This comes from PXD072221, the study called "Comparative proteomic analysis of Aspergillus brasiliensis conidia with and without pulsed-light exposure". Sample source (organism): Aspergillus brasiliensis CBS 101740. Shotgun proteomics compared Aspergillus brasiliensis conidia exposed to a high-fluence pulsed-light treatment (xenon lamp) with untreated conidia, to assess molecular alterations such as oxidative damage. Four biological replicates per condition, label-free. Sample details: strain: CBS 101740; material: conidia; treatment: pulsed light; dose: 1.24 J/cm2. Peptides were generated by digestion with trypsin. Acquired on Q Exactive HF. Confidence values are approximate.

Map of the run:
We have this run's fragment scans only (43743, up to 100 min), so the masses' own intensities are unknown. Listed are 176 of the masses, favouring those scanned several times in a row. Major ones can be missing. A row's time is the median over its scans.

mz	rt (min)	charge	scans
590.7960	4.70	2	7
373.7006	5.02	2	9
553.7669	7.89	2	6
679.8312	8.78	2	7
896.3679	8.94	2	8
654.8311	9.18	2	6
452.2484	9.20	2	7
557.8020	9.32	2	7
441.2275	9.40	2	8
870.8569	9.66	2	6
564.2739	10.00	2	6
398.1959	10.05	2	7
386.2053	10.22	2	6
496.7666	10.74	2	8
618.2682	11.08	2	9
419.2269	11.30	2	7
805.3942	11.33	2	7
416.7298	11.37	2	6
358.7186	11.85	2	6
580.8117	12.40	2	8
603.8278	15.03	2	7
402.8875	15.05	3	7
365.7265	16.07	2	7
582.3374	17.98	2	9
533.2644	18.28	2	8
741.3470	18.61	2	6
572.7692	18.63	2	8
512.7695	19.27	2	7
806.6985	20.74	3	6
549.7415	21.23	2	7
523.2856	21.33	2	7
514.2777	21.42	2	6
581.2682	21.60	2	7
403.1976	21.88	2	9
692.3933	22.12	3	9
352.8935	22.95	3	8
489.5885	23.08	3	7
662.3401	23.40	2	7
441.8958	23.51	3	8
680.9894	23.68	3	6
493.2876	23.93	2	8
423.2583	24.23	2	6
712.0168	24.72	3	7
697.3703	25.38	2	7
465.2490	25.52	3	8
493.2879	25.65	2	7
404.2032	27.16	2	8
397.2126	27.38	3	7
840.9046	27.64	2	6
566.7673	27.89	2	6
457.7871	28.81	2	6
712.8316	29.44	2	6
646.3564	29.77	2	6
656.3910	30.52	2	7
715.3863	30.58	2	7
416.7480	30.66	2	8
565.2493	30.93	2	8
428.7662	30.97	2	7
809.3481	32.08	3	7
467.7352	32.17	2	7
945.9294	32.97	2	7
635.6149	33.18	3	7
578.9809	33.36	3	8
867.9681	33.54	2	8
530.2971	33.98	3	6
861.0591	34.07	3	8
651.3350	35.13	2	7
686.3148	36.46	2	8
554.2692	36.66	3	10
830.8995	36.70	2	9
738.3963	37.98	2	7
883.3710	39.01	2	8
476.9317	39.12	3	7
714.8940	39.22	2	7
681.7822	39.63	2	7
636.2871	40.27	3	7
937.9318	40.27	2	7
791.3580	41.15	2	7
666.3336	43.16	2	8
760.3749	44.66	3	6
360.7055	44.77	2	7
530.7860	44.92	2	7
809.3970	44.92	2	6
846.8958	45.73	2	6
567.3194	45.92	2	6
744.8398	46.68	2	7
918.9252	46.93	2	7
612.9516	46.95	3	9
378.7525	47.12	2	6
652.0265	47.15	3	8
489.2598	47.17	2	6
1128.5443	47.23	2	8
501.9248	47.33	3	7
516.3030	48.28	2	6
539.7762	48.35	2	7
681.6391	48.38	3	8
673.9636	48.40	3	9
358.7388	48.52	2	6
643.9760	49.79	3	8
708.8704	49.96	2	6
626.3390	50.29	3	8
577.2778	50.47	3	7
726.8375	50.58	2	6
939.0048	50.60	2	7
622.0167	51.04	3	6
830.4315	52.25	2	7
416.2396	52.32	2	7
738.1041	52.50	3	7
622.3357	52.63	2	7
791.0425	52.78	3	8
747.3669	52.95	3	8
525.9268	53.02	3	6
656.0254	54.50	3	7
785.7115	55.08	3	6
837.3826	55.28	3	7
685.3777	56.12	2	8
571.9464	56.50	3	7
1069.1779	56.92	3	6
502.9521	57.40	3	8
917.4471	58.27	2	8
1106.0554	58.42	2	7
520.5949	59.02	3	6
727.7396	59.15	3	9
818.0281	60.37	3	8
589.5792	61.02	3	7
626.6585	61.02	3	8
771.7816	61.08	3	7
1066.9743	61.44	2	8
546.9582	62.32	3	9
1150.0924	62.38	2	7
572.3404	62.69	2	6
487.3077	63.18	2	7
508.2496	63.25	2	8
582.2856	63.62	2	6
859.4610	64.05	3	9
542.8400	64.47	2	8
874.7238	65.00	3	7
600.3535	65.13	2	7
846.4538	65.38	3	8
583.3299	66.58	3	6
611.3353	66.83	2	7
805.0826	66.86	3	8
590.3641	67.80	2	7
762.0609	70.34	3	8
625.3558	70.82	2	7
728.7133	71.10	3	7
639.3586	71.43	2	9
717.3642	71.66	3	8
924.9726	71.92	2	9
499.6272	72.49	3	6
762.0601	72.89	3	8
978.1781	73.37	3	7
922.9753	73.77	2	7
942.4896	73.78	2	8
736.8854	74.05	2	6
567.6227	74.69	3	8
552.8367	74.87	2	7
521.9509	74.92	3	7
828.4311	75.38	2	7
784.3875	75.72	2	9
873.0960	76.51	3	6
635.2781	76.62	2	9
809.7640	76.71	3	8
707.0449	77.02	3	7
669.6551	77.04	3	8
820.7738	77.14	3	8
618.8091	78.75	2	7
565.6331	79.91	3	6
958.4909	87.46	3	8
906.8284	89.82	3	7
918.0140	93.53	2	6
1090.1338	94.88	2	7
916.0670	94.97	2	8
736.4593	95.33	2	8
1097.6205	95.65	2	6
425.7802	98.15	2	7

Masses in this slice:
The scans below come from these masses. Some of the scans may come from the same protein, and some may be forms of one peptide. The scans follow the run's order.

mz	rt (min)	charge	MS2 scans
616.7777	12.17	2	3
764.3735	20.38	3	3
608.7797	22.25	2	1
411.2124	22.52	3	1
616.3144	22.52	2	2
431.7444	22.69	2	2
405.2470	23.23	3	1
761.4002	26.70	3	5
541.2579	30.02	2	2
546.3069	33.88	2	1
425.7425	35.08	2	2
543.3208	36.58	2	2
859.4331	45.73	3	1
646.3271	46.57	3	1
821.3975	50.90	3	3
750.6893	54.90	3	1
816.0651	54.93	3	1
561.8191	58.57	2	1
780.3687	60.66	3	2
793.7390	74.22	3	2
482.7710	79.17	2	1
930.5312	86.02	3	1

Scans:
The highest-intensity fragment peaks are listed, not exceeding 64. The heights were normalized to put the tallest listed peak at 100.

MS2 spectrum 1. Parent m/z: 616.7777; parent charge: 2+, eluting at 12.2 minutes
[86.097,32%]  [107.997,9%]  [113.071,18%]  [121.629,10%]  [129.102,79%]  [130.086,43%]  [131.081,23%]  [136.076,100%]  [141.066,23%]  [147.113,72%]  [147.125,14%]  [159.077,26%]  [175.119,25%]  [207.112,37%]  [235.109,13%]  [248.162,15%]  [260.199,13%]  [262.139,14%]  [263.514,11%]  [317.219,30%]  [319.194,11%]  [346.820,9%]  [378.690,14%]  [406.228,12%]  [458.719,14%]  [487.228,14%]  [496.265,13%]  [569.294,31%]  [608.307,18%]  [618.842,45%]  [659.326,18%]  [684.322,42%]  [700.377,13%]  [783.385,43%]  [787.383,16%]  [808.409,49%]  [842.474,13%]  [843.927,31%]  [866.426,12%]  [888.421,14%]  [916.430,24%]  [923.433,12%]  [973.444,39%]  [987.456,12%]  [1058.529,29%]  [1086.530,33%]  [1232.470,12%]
Shortlist:
  GTSGM[Oxidation]VDYSATK [99%]
Peak assignments: 147.113 y1, 248.162 y2, 319.194 y3, 406.228 y4, 569.294 y5, 684.322 y6, 783.385 y7, 987.456 y9, 159.077 b2, 129.102 y1-H2O, 130.086 y1-NH3, 866.426 y8-CH4SO, 141.066 b2-H2O, 131.081 a2, 136.076 imm Y
Further peaks fit a co-eluting peptide: RAGPNYQEGLK [z=2] - 260.199 y2, 317.219 y3, 496.265 b5, 659.326 b6, 787.383 b7, 916.430 b8, 973.444 b9, 1086.530 b10

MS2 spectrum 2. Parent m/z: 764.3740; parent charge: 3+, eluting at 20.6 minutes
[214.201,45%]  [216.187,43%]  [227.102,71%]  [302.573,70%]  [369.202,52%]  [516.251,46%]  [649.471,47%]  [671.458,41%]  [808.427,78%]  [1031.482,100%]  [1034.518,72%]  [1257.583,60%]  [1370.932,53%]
Shortlist:
  KREPEPAPEPEPEDEETIAK [60%]
Peak assignments: 1031.482 y9, 516.251 y9^2+, 1257.583 y11, 369.202 b6^2+, 808.427 b7, 1034.518 b9, 227.102 int(EP)

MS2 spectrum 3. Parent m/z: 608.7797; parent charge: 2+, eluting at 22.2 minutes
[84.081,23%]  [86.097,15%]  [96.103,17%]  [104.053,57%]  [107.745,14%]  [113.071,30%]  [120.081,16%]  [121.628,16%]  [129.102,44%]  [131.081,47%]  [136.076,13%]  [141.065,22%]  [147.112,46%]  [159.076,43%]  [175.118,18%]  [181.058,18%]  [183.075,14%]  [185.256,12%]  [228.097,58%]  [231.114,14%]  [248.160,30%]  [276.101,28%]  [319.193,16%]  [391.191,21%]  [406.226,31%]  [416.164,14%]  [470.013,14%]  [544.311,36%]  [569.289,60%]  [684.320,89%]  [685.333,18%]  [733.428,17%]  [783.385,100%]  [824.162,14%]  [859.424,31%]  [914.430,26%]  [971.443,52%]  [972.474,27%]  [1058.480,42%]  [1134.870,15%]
Compared with scan 1, this peptide measures about 16.00 Da lighter. Recurring here: that scan's b2, y1, y2, y3, y4, y5, y6 and y7. Shifted by that mass: that scan's y9 to 971.443.
Shortlist:
  GTSGMVDYSATK [99%]
Peak assignments: 147.112 y1, 248.160 y2, 319.193 y3, 406.226 y4, 569.289 y5, 684.320 y6, 783.385 y7, 914.430 y8, 971.443 y9, 1058.480 y10, 159.076 b2, 129.102 y1-H2O, 141.065 b2-H2O, 228.097 b3-H2O, 416.164 b5-H2O, 131.081 a2, 231.114 int(MV), 276.101 int(SGM), 84.081 imm K-NH3, 104.053 imm M, 136.076 imm Y

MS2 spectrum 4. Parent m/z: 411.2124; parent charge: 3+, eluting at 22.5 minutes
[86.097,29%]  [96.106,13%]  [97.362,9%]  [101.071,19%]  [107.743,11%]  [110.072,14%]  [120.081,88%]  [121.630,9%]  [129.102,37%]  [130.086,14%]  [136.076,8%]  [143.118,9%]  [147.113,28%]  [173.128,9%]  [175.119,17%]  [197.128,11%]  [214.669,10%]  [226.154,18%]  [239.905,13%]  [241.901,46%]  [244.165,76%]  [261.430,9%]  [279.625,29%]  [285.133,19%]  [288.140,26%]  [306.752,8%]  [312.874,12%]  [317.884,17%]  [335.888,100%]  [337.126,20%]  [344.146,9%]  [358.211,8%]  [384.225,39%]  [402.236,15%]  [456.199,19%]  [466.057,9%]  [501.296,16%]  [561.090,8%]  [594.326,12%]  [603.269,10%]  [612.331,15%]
Shortlist:
  FHNGFQVGTPK [99%]
Peak assignments: 147.113 y1, 244.165 y2, 402.236 y4, 501.296 y5, 285.133 b2, 456.199 b4, 603.269 b5, 129.102 y1-H2O, 130.086 y1-NH3, 226.154 y2-H2O, 384.225 y4-H2O, 612.331 y6-NH3, 101.071 imm Q, 110.072 imm H, 120.081 imm F

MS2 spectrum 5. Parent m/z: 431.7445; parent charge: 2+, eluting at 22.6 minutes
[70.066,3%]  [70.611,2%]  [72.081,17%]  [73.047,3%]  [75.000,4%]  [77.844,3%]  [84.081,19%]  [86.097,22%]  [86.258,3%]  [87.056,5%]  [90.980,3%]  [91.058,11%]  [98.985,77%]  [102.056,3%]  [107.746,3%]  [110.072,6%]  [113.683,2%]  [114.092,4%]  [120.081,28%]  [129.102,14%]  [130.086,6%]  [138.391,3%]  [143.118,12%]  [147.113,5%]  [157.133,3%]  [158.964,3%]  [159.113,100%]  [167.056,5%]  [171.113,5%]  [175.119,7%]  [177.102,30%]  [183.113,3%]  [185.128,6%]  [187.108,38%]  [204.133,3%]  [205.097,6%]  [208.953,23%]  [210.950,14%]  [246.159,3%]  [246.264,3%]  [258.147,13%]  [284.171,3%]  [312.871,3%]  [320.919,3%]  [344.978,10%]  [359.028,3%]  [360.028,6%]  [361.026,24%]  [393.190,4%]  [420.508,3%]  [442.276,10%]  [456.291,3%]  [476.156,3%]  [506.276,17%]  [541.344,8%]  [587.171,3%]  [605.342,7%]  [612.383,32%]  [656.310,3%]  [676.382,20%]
Shortlist:
  SVAVLM[Oxidation]AR [99%]
Peak assignments: 175.119 y1, 246.159 y2, 393.190 y3, 506.276 y4, 605.342 y5, 676.382 y6, 187.108 b2, 258.147 b3, 442.276 y4-CH4SO, 541.344 y5-CH4SO, 612.383 y6-CH4SO, 159.113 a2, 72.081 imm V, 86.097 imm L/I

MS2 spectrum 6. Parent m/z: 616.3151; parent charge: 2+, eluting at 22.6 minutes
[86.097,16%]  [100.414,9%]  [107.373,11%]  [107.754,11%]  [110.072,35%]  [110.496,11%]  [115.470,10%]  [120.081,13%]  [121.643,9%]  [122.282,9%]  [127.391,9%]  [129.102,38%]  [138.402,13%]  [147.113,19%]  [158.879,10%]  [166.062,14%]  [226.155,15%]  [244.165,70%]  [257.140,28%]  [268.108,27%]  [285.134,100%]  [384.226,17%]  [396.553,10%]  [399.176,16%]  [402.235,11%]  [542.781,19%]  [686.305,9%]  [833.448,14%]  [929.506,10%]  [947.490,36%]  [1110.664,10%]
Same neutral mass as scan 4, in a different charge state and at about the same time. Recurring here: scan 4's b2, y1, y2 and y4.
Shortlist:
  FHNGFQVGTPK [99%]
Peak assignments: 147.113 y1, 244.165 y2, 402.235 y4, 833.448 y8, 947.490 y9, 542.781 y10^2+, 285.134 b2, 399.176 b3, 129.102 y1-H2O, 226.155 y2-H2O, 384.226 y4-H2O, 257.140 a2, 110.072 imm H, 120.081 imm F

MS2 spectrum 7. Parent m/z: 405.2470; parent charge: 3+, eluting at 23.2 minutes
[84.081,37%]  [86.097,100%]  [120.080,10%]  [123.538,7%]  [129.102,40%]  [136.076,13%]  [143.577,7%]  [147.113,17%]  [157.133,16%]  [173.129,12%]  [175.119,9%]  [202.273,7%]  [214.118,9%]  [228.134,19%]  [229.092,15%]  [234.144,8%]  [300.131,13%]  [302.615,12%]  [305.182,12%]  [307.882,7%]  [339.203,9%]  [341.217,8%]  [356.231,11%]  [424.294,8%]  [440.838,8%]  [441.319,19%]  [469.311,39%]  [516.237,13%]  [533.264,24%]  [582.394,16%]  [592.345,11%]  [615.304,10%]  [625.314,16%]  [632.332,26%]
Shortlist:
  KLNILVNNASK [99%]
Peak assignments: 147.113 y1, 234.144 y2, 305.182 y3, 533.264 y5, 632.332 y6, 356.231 b3, 469.311 b4, 582.394 b5, 129.102 y1-H2O, 516.237 y5-NH3, 615.304 y6-NH3, 339.203 b3-NH3, 441.319 a4, 214.118 int(VN), 228.134 int(LN), 229.092 int(NN), 300.131 int(NNA), 341.217 int(LNI), 84.081 imm K-NH3, 86.097 imm L/I

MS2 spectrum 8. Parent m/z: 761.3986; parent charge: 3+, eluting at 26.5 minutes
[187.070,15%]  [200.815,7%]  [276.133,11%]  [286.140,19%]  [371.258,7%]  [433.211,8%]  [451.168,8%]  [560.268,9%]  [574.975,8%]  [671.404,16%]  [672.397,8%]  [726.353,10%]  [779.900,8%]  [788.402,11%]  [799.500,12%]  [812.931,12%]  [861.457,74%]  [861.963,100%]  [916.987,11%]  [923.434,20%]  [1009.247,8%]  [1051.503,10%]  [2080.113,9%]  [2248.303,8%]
Shortlist:
  EGVFQPPQAAQSQDKPGLEKK [90%]
Peak assignments: 671.404 y6, 799.500 y7, 812.931 y15^2+, 861.457 y16^2+, 187.070 b2, 286.140 b3, 276.133 int(FQ), 861.963 y16^2+ 13C

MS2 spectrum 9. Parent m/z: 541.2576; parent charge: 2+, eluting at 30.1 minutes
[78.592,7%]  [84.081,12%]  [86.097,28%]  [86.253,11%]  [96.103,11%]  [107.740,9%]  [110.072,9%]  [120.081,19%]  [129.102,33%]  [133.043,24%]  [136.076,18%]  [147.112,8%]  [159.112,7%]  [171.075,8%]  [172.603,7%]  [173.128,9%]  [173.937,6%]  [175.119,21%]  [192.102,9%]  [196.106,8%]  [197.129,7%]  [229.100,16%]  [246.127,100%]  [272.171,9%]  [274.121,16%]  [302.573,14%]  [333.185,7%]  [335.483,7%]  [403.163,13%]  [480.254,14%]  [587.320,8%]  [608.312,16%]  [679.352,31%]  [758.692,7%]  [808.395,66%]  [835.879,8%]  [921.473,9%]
Shortlist:
  C[Carbamidomethyl]LEAQFSAR [99%]
Peak assignments: 175.119 y1, 333.185 y3, 480.254 y4, 608.312 y5, 679.352 y6, 808.395 y7, 921.473 y8, 274.121 b2, 403.163 b3, 133.043 a1, 246.127 a2, 86.097 imm L/I, 120.081 imm F

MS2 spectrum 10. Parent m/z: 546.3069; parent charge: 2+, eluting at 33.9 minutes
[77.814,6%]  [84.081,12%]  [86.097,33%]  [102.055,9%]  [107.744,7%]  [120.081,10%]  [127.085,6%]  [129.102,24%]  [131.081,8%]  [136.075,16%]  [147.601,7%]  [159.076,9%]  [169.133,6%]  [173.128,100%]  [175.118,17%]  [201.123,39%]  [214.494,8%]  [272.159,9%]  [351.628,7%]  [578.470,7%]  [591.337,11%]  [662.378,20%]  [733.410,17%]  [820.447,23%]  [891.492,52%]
Shortlist:
  SIASAATTLTR [99%]
Peak assignments: 175.118 y1, 591.337 y5, 662.378 y6, 733.410 y7, 820.447 y8, 891.492 y9, 201.123 b2, 272.159 b3, 173.128 a2, 131.081 int(AS-CO), 159.076 int(AS), 86.097 imm L/I

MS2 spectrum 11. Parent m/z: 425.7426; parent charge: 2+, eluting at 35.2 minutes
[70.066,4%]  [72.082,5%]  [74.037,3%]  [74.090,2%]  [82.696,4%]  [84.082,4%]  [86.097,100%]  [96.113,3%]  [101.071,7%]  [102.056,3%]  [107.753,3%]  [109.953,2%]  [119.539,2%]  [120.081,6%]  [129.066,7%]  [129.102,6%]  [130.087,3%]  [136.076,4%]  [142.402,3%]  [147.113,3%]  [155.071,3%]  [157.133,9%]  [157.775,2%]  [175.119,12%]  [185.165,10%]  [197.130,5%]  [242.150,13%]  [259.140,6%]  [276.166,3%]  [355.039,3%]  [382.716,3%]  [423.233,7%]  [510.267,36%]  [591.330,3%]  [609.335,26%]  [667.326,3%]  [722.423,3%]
Shortlist:
  GAIVSFTR [99%]
Peak assignments: 175.119 y1, 276.166 y2, 423.233 y3, 510.267 y4, 609.335 y5, 722.423 y6, 129.066 b2, 242.150 b3, 259.140 y2-NH3, 591.330 y5-H2O, 101.071 a2, 72.082 imm V, 86.097 imm L/I, 120.081 imm F

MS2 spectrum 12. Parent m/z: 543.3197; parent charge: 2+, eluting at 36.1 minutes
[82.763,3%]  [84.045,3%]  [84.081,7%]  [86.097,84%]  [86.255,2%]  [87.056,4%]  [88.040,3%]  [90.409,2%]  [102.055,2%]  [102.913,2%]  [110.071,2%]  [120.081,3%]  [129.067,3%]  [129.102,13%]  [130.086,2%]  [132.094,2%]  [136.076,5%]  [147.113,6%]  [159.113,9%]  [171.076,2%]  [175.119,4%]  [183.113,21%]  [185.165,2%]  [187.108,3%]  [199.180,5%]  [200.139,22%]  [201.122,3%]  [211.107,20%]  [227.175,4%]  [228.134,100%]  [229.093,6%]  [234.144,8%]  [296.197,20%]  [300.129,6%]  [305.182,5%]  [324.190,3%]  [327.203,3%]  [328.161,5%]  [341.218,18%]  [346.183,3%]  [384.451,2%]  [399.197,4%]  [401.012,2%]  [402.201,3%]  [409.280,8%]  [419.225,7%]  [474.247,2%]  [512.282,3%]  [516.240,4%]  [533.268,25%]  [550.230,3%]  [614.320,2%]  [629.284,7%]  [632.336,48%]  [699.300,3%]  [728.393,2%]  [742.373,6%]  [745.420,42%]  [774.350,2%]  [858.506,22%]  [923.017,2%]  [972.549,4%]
Relative to scan 7, the neutral mass is about 128.09 Da lighter. Recurring here: that scan's y1, y2, y3, y5 and y6. Moved by the same mass: that scan's b3 to 228.134 (b2 here), b4 to 341.218 (b3 here).
Shortlist:
  LNILVNNASK [99%]
Peak assignments: 147.113 y1, 234.144 y2, 305.182 y3, 419.225 y4, 533.268 y5, 632.336 y6, 745.420 y7, 858.506 y8, 972.549 y9, 228.134 b2, 341.218 b3, 129.102 y1-H2O, 130.086 y1-NH3, 402.201 y4-NH3, 516.240 y5-NH3, 614.320 y6-H2O, 728.393 y7-NH3, 211.107 b2-NH3, 324.190 b3-NH3, 200.139 a2, 199.180 int(IL-CO), 227.175 int(IL), 229.093 int(NN), 300.129 int(NNA), 327.203 int(LVN), 328.161 int(VNN), 399.197 int(VNNA), 84.081 imm K-NH3, 86.097 imm L/I, 87.056 imm N

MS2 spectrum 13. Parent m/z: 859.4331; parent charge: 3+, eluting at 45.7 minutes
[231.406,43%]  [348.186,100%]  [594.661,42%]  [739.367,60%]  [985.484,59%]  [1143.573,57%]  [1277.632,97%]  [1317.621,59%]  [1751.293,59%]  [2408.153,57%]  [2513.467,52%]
Shortlist:
  KMAPASEATKLESSGTFVEYVGSGK as its M+2 isotope [60%]
Peak assignments: 348.186 y4, 739.367 y7, 985.484 y9, 1143.573 y11, 1317.621 y13

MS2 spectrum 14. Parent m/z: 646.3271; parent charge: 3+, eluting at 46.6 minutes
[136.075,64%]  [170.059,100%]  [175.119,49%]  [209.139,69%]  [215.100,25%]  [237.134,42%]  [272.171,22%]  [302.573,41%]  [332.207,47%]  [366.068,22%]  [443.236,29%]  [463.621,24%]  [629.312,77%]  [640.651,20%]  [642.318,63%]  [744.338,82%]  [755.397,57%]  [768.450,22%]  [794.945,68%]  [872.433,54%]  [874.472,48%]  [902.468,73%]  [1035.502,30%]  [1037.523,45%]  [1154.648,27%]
Shortlist:
  LRDGAELFYKDWGNPR [99%]
Peak assignments: 175.119 y1, 272.171 y2, 443.236 y4, 629.312 y5, 744.338 y6, 872.433 y7, 1035.502 y8, 642.318 b6, 755.397 b7, 902.468 b8, 874.472 a8, 640.651 p-NH3^3+, 136.075 imm Y

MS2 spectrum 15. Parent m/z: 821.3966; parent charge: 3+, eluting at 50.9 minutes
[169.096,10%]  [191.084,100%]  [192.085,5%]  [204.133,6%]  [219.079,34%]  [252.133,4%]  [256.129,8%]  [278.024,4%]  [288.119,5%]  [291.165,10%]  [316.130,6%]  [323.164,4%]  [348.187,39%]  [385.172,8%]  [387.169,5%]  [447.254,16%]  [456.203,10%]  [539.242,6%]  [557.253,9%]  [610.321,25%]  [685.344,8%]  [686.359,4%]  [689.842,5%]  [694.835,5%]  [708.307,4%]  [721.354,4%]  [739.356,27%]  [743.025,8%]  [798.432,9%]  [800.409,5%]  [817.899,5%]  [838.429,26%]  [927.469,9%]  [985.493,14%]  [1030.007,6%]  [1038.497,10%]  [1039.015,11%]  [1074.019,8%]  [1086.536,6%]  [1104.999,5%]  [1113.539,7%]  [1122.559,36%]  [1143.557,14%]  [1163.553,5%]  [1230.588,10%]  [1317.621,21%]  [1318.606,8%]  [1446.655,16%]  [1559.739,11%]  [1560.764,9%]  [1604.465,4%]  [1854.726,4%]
Shortlist:
  M[Oxidation]APASEATKLESSGTFVEYVGSGK [99%]
Peak assignments: 204.133 y2, 291.165 y3, 348.187 y4, 447.254 y5, 610.321 y6, 739.356 y7, 838.429 y8, 985.493 y9, 1086.536 y10, 1143.557 y11, 1230.588 y12, 1317.621 y13, 1446.655 y14, 1559.739 y15, 1038.497 y20^2+, 1074.019 y21^2+, 1122.559 y22^2+, 219.079 b2, 316.130 b3, 387.169 b4, 721.354 y7-H2O, 1030.007 y20-NH3^2+, 1113.539 y22-H2O^2+, 252.133 b3-CH4SO, 539.242 b6-CH4SO, 191.084 a2, 169.096 int(AP), 256.129 int(PAS), 288.119 int(ASE), 385.172 int(PASE), 456.203 int(PASEA), 557.253 int(PASEAT), 192.085 a2 13C

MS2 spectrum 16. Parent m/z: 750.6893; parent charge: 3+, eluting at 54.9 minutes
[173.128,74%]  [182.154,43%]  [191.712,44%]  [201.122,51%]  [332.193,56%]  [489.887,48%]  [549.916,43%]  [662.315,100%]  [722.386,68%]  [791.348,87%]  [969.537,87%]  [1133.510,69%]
Shortlist:
  VGDKLDLDNFGGDIETNDGQK [60%]
Peak assignments: 332.193 y3, 662.315 y6, 791.348 y7, 1133.510 y11

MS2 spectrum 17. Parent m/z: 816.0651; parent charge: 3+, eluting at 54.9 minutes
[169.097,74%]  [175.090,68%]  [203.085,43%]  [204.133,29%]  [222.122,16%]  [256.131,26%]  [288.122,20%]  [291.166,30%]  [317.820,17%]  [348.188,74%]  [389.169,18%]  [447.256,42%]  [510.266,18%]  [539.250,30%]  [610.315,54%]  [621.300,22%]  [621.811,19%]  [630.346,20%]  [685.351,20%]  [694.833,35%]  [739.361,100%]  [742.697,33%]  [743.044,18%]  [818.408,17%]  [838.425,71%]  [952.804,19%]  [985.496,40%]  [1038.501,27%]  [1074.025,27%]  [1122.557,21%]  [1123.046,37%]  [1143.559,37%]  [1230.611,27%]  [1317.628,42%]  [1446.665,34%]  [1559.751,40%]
Against scan 15, the neutral mass is about 15.99 Da lighter. The peaks in common include scan 15's y11, y12, y13, y14, y15, y20^2+, y21^2+ and y22^2+. Shifted by that mass: that scan's b2 to 203.085.
Shortlist:
  MAPASEATKLESSGTFVEYVGSGK [99%]
Peak assignments: 204.133 y2, 291.166 y3, 348.188 y4, 447.256 y5, 610.315 y6, 739.361 y7, 838.425 y8, 985.496 y9, 1143.559 y11, 1230.611 y12, 1317.628 y13, 1446.665 y14, 1559.751 y15, 1038.501 y20^2+, 1074.025 y21^2+, 1122.557 y22^2+, 203.085 b2, 175.090 a2, 169.097 int(AP), 539.250 int(FVEY)

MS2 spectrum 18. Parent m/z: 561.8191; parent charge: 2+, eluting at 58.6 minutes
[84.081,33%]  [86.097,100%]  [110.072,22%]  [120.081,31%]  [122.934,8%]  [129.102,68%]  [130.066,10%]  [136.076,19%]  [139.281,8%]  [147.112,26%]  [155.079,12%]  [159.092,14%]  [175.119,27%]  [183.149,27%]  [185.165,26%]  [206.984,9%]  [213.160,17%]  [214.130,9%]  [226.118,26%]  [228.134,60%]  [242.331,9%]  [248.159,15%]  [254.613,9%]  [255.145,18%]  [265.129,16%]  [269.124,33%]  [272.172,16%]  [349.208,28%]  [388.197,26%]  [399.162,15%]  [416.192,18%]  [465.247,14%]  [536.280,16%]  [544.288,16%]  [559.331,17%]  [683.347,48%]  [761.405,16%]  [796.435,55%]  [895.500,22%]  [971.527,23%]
Shortlist:
  AGVVLFTYPR [99%]
Peak assignments: 175.119 y1, 272.172 y2, 536.280 y4, 683.347 y5, 796.435 y6, 895.500 y7, 228.134 b3, 255.145 y2-NH3, 185.165 int(VL-CO), 213.160 int(VL), 86.097 imm L/I, 120.081 imm F, 136.076 imm Y

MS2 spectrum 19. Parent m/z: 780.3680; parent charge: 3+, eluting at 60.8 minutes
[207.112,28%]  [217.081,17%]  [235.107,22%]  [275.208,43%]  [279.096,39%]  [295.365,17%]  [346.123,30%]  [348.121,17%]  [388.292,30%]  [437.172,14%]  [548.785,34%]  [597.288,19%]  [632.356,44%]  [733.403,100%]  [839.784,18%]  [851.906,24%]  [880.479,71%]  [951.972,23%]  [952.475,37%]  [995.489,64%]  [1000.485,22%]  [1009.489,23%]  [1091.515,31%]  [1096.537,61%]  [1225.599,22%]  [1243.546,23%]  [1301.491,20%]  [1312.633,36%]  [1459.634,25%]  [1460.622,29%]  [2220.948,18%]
Shortlist:
  SAYDSIKDFSETDFTEDLKK [99%]
Peak assignments: 275.208 y2, 388.292 y3, 632.356 y5, 733.403 y6, 880.479 y7, 995.489 y8, 1096.537 y9, 548.785 y9^2+, 1225.599 y10, 1312.633 y11, 851.906 y14^2+, 951.972 y16^2+, 1009.489 y17^2+, 437.172 b4, 1243.546 b11, 1459.634 b13, 1000.485 y17-H2O^2+, 207.112 int(AY-CO), 217.081 int(SE), 235.107 int(AY), 279.096 int(YD), 346.123 int(ETD), 952.475 y16^2+ 13C

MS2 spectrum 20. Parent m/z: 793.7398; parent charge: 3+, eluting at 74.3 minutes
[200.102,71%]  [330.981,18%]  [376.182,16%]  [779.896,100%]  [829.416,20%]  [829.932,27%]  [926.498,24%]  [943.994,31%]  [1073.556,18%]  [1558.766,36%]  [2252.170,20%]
Shortlist:
  AQFFLDVPSGPFFGFNRPHAK [60%]
Peak assignments: 926.498 y8, 1073.556 y9, 1558.766 y14, 779.896 y14^2+, 829.416 y15^2+, 200.102 b2, 376.182 int(FLD)

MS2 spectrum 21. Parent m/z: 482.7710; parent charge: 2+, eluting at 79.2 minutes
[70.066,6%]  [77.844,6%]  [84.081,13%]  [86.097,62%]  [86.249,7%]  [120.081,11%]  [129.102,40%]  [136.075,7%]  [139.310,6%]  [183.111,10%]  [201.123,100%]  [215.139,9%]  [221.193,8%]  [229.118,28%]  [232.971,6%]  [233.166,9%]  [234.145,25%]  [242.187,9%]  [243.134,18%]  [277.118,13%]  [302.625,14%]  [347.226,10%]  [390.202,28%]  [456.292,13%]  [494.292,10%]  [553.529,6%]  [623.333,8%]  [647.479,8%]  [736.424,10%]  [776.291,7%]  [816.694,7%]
Shortlist:
  DLLEFIKS [99%]
Peak assignments: 234.145 y2, 347.226 y3, 494.292 y4, 623.333 y5, 736.424 y6, 229.118 b2, 201.123 a2, 215.139 int(LE-CO), 242.187 int(IK), 243.134 int(LE), 277.118 int(EF), 390.202 int(LEF), 84.081 imm K-NH3, 86.097 imm L/I, 120.081 imm F

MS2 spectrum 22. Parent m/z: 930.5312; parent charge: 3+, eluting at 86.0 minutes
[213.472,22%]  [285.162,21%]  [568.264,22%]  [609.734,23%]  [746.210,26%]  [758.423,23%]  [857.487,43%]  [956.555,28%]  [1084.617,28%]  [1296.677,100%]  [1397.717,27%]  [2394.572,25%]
Shortlist:
  ILETLLLLQQGGITPDQVQLAQELR [60%]
Peak assignments: 857.487 y7, 956.555 y8, 1084.617 y9, 1296.677 y11, 1397.717 y12

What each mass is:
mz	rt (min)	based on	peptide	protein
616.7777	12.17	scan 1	GTSGM[Oxidation]VDYSATK	Oxidoreductase (A0A1L9UMG6)
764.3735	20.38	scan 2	KREPEPAPEPEPEDEETIAK (uncertain)	STI1 domain-containing protein (A0A1L9U4F9), if the peptide is right
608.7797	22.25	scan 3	GTSGMVDYSATK	Oxidoreductase (A0A1L9UMG6)
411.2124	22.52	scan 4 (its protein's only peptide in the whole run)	FHNGFQVGTPK	Ribosomal protein L37 (A0A1L9V2V5) (rests on one peptide)
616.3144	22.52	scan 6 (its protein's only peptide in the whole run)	FHNGFQVGTPK	Ribosomal protein L37 (A0A1L9V2V5) (rests on one peptide)
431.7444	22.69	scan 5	SVAVLM[Oxidation]AR	Oxidoreductase (A0A1L9UMG6)
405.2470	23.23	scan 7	KLNILVNNASK	Oxidoreductase (A0A1L9UMG6)
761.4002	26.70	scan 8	EGVFQPPQAAQSQDKPGLEKK	Oxidoreductase (A0A1L9UMG6)
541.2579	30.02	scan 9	C[Carbamidomethyl]LEAQFSAR	STI1 domain-containing protein (A0A1L9U4F9)
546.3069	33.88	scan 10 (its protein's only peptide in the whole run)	SIASAATTLTR	Phytanoyl-CoA dioxygenase family protein (A0A1L9U5C8) (rests on one peptide)
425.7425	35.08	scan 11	GAIVSFTR	Oxidoreductase (A0A1L9UMG6)
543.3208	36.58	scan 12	LNILVNNASK	Oxidoreductase (A0A1L9UMG6)
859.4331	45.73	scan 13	KMAPASEATKLESSGTFVEYVGSGK as its M+2 isotope (uncertain)	Oxidoreductase (A0A1L9UMG6), if the peptide is right
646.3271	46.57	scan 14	LRDGAELFYKDWGNPR	AB hydrolase-1 domain-containing protein (A0A1L9U3X5)
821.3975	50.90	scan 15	M[Oxidation]APASEATKLESSGTFVEYVGSGK	Oxidoreductase (A0A1L9UMG6)
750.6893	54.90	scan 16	VGDKLDLDNFGGDIETNDGQK (uncertain)	thioredoxin-dependent peroxiredoxin (A0A1L9UII2), if the peptide is right
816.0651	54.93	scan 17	MAPASEATKLESSGTFVEYVGSGK	Oxidoreductase (A0A1L9UMG6)
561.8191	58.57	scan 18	AGVVLFTYPR	thioredoxin-dependent peroxiredoxin (A0A1L9UII2)
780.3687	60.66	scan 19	SAYDSIKDFSETDFTEDLKK	AB hydrolase-1 domain-containing protein (A0A1L9U3X5)
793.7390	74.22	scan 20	AQFFLDVPSGPFFGFNRPHAK (uncertain)	AB hydrolase-1 domain-containing protein (A0A1L9U3X5), if the peptide is right
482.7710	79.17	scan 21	DLLEFIKS	AB hydrolase-1 domain-containing protein (A0A1L9U3X5)
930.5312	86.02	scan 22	ILETLLLLQQGGITPDQVQLAQELR (uncertain)	Non-repetitive nucleoporin (A0A1L9UL06), if the peptide is right

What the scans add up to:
- Scans 1, 3, 5, 7, 8, 11, 12, 15 and 17: 7 peptides of Oxidoreductase (ASPBRDRAFT_176417, A0A1L9UMG6). These scans cover residues 8-52, 70-77, 134-144 and 198-217 of its 297 residues. Scan 13 may belong here too.
- Scans 14, 19 and 21: 3 peptides of AB hydrolase-1 domain-containing protein (ASPBRDRAFT_49006, A0A1L9U3X5). These scans cover residues 6-21, 195-214 and 269-276 of its 276 residues. Scan 20 may belong here too.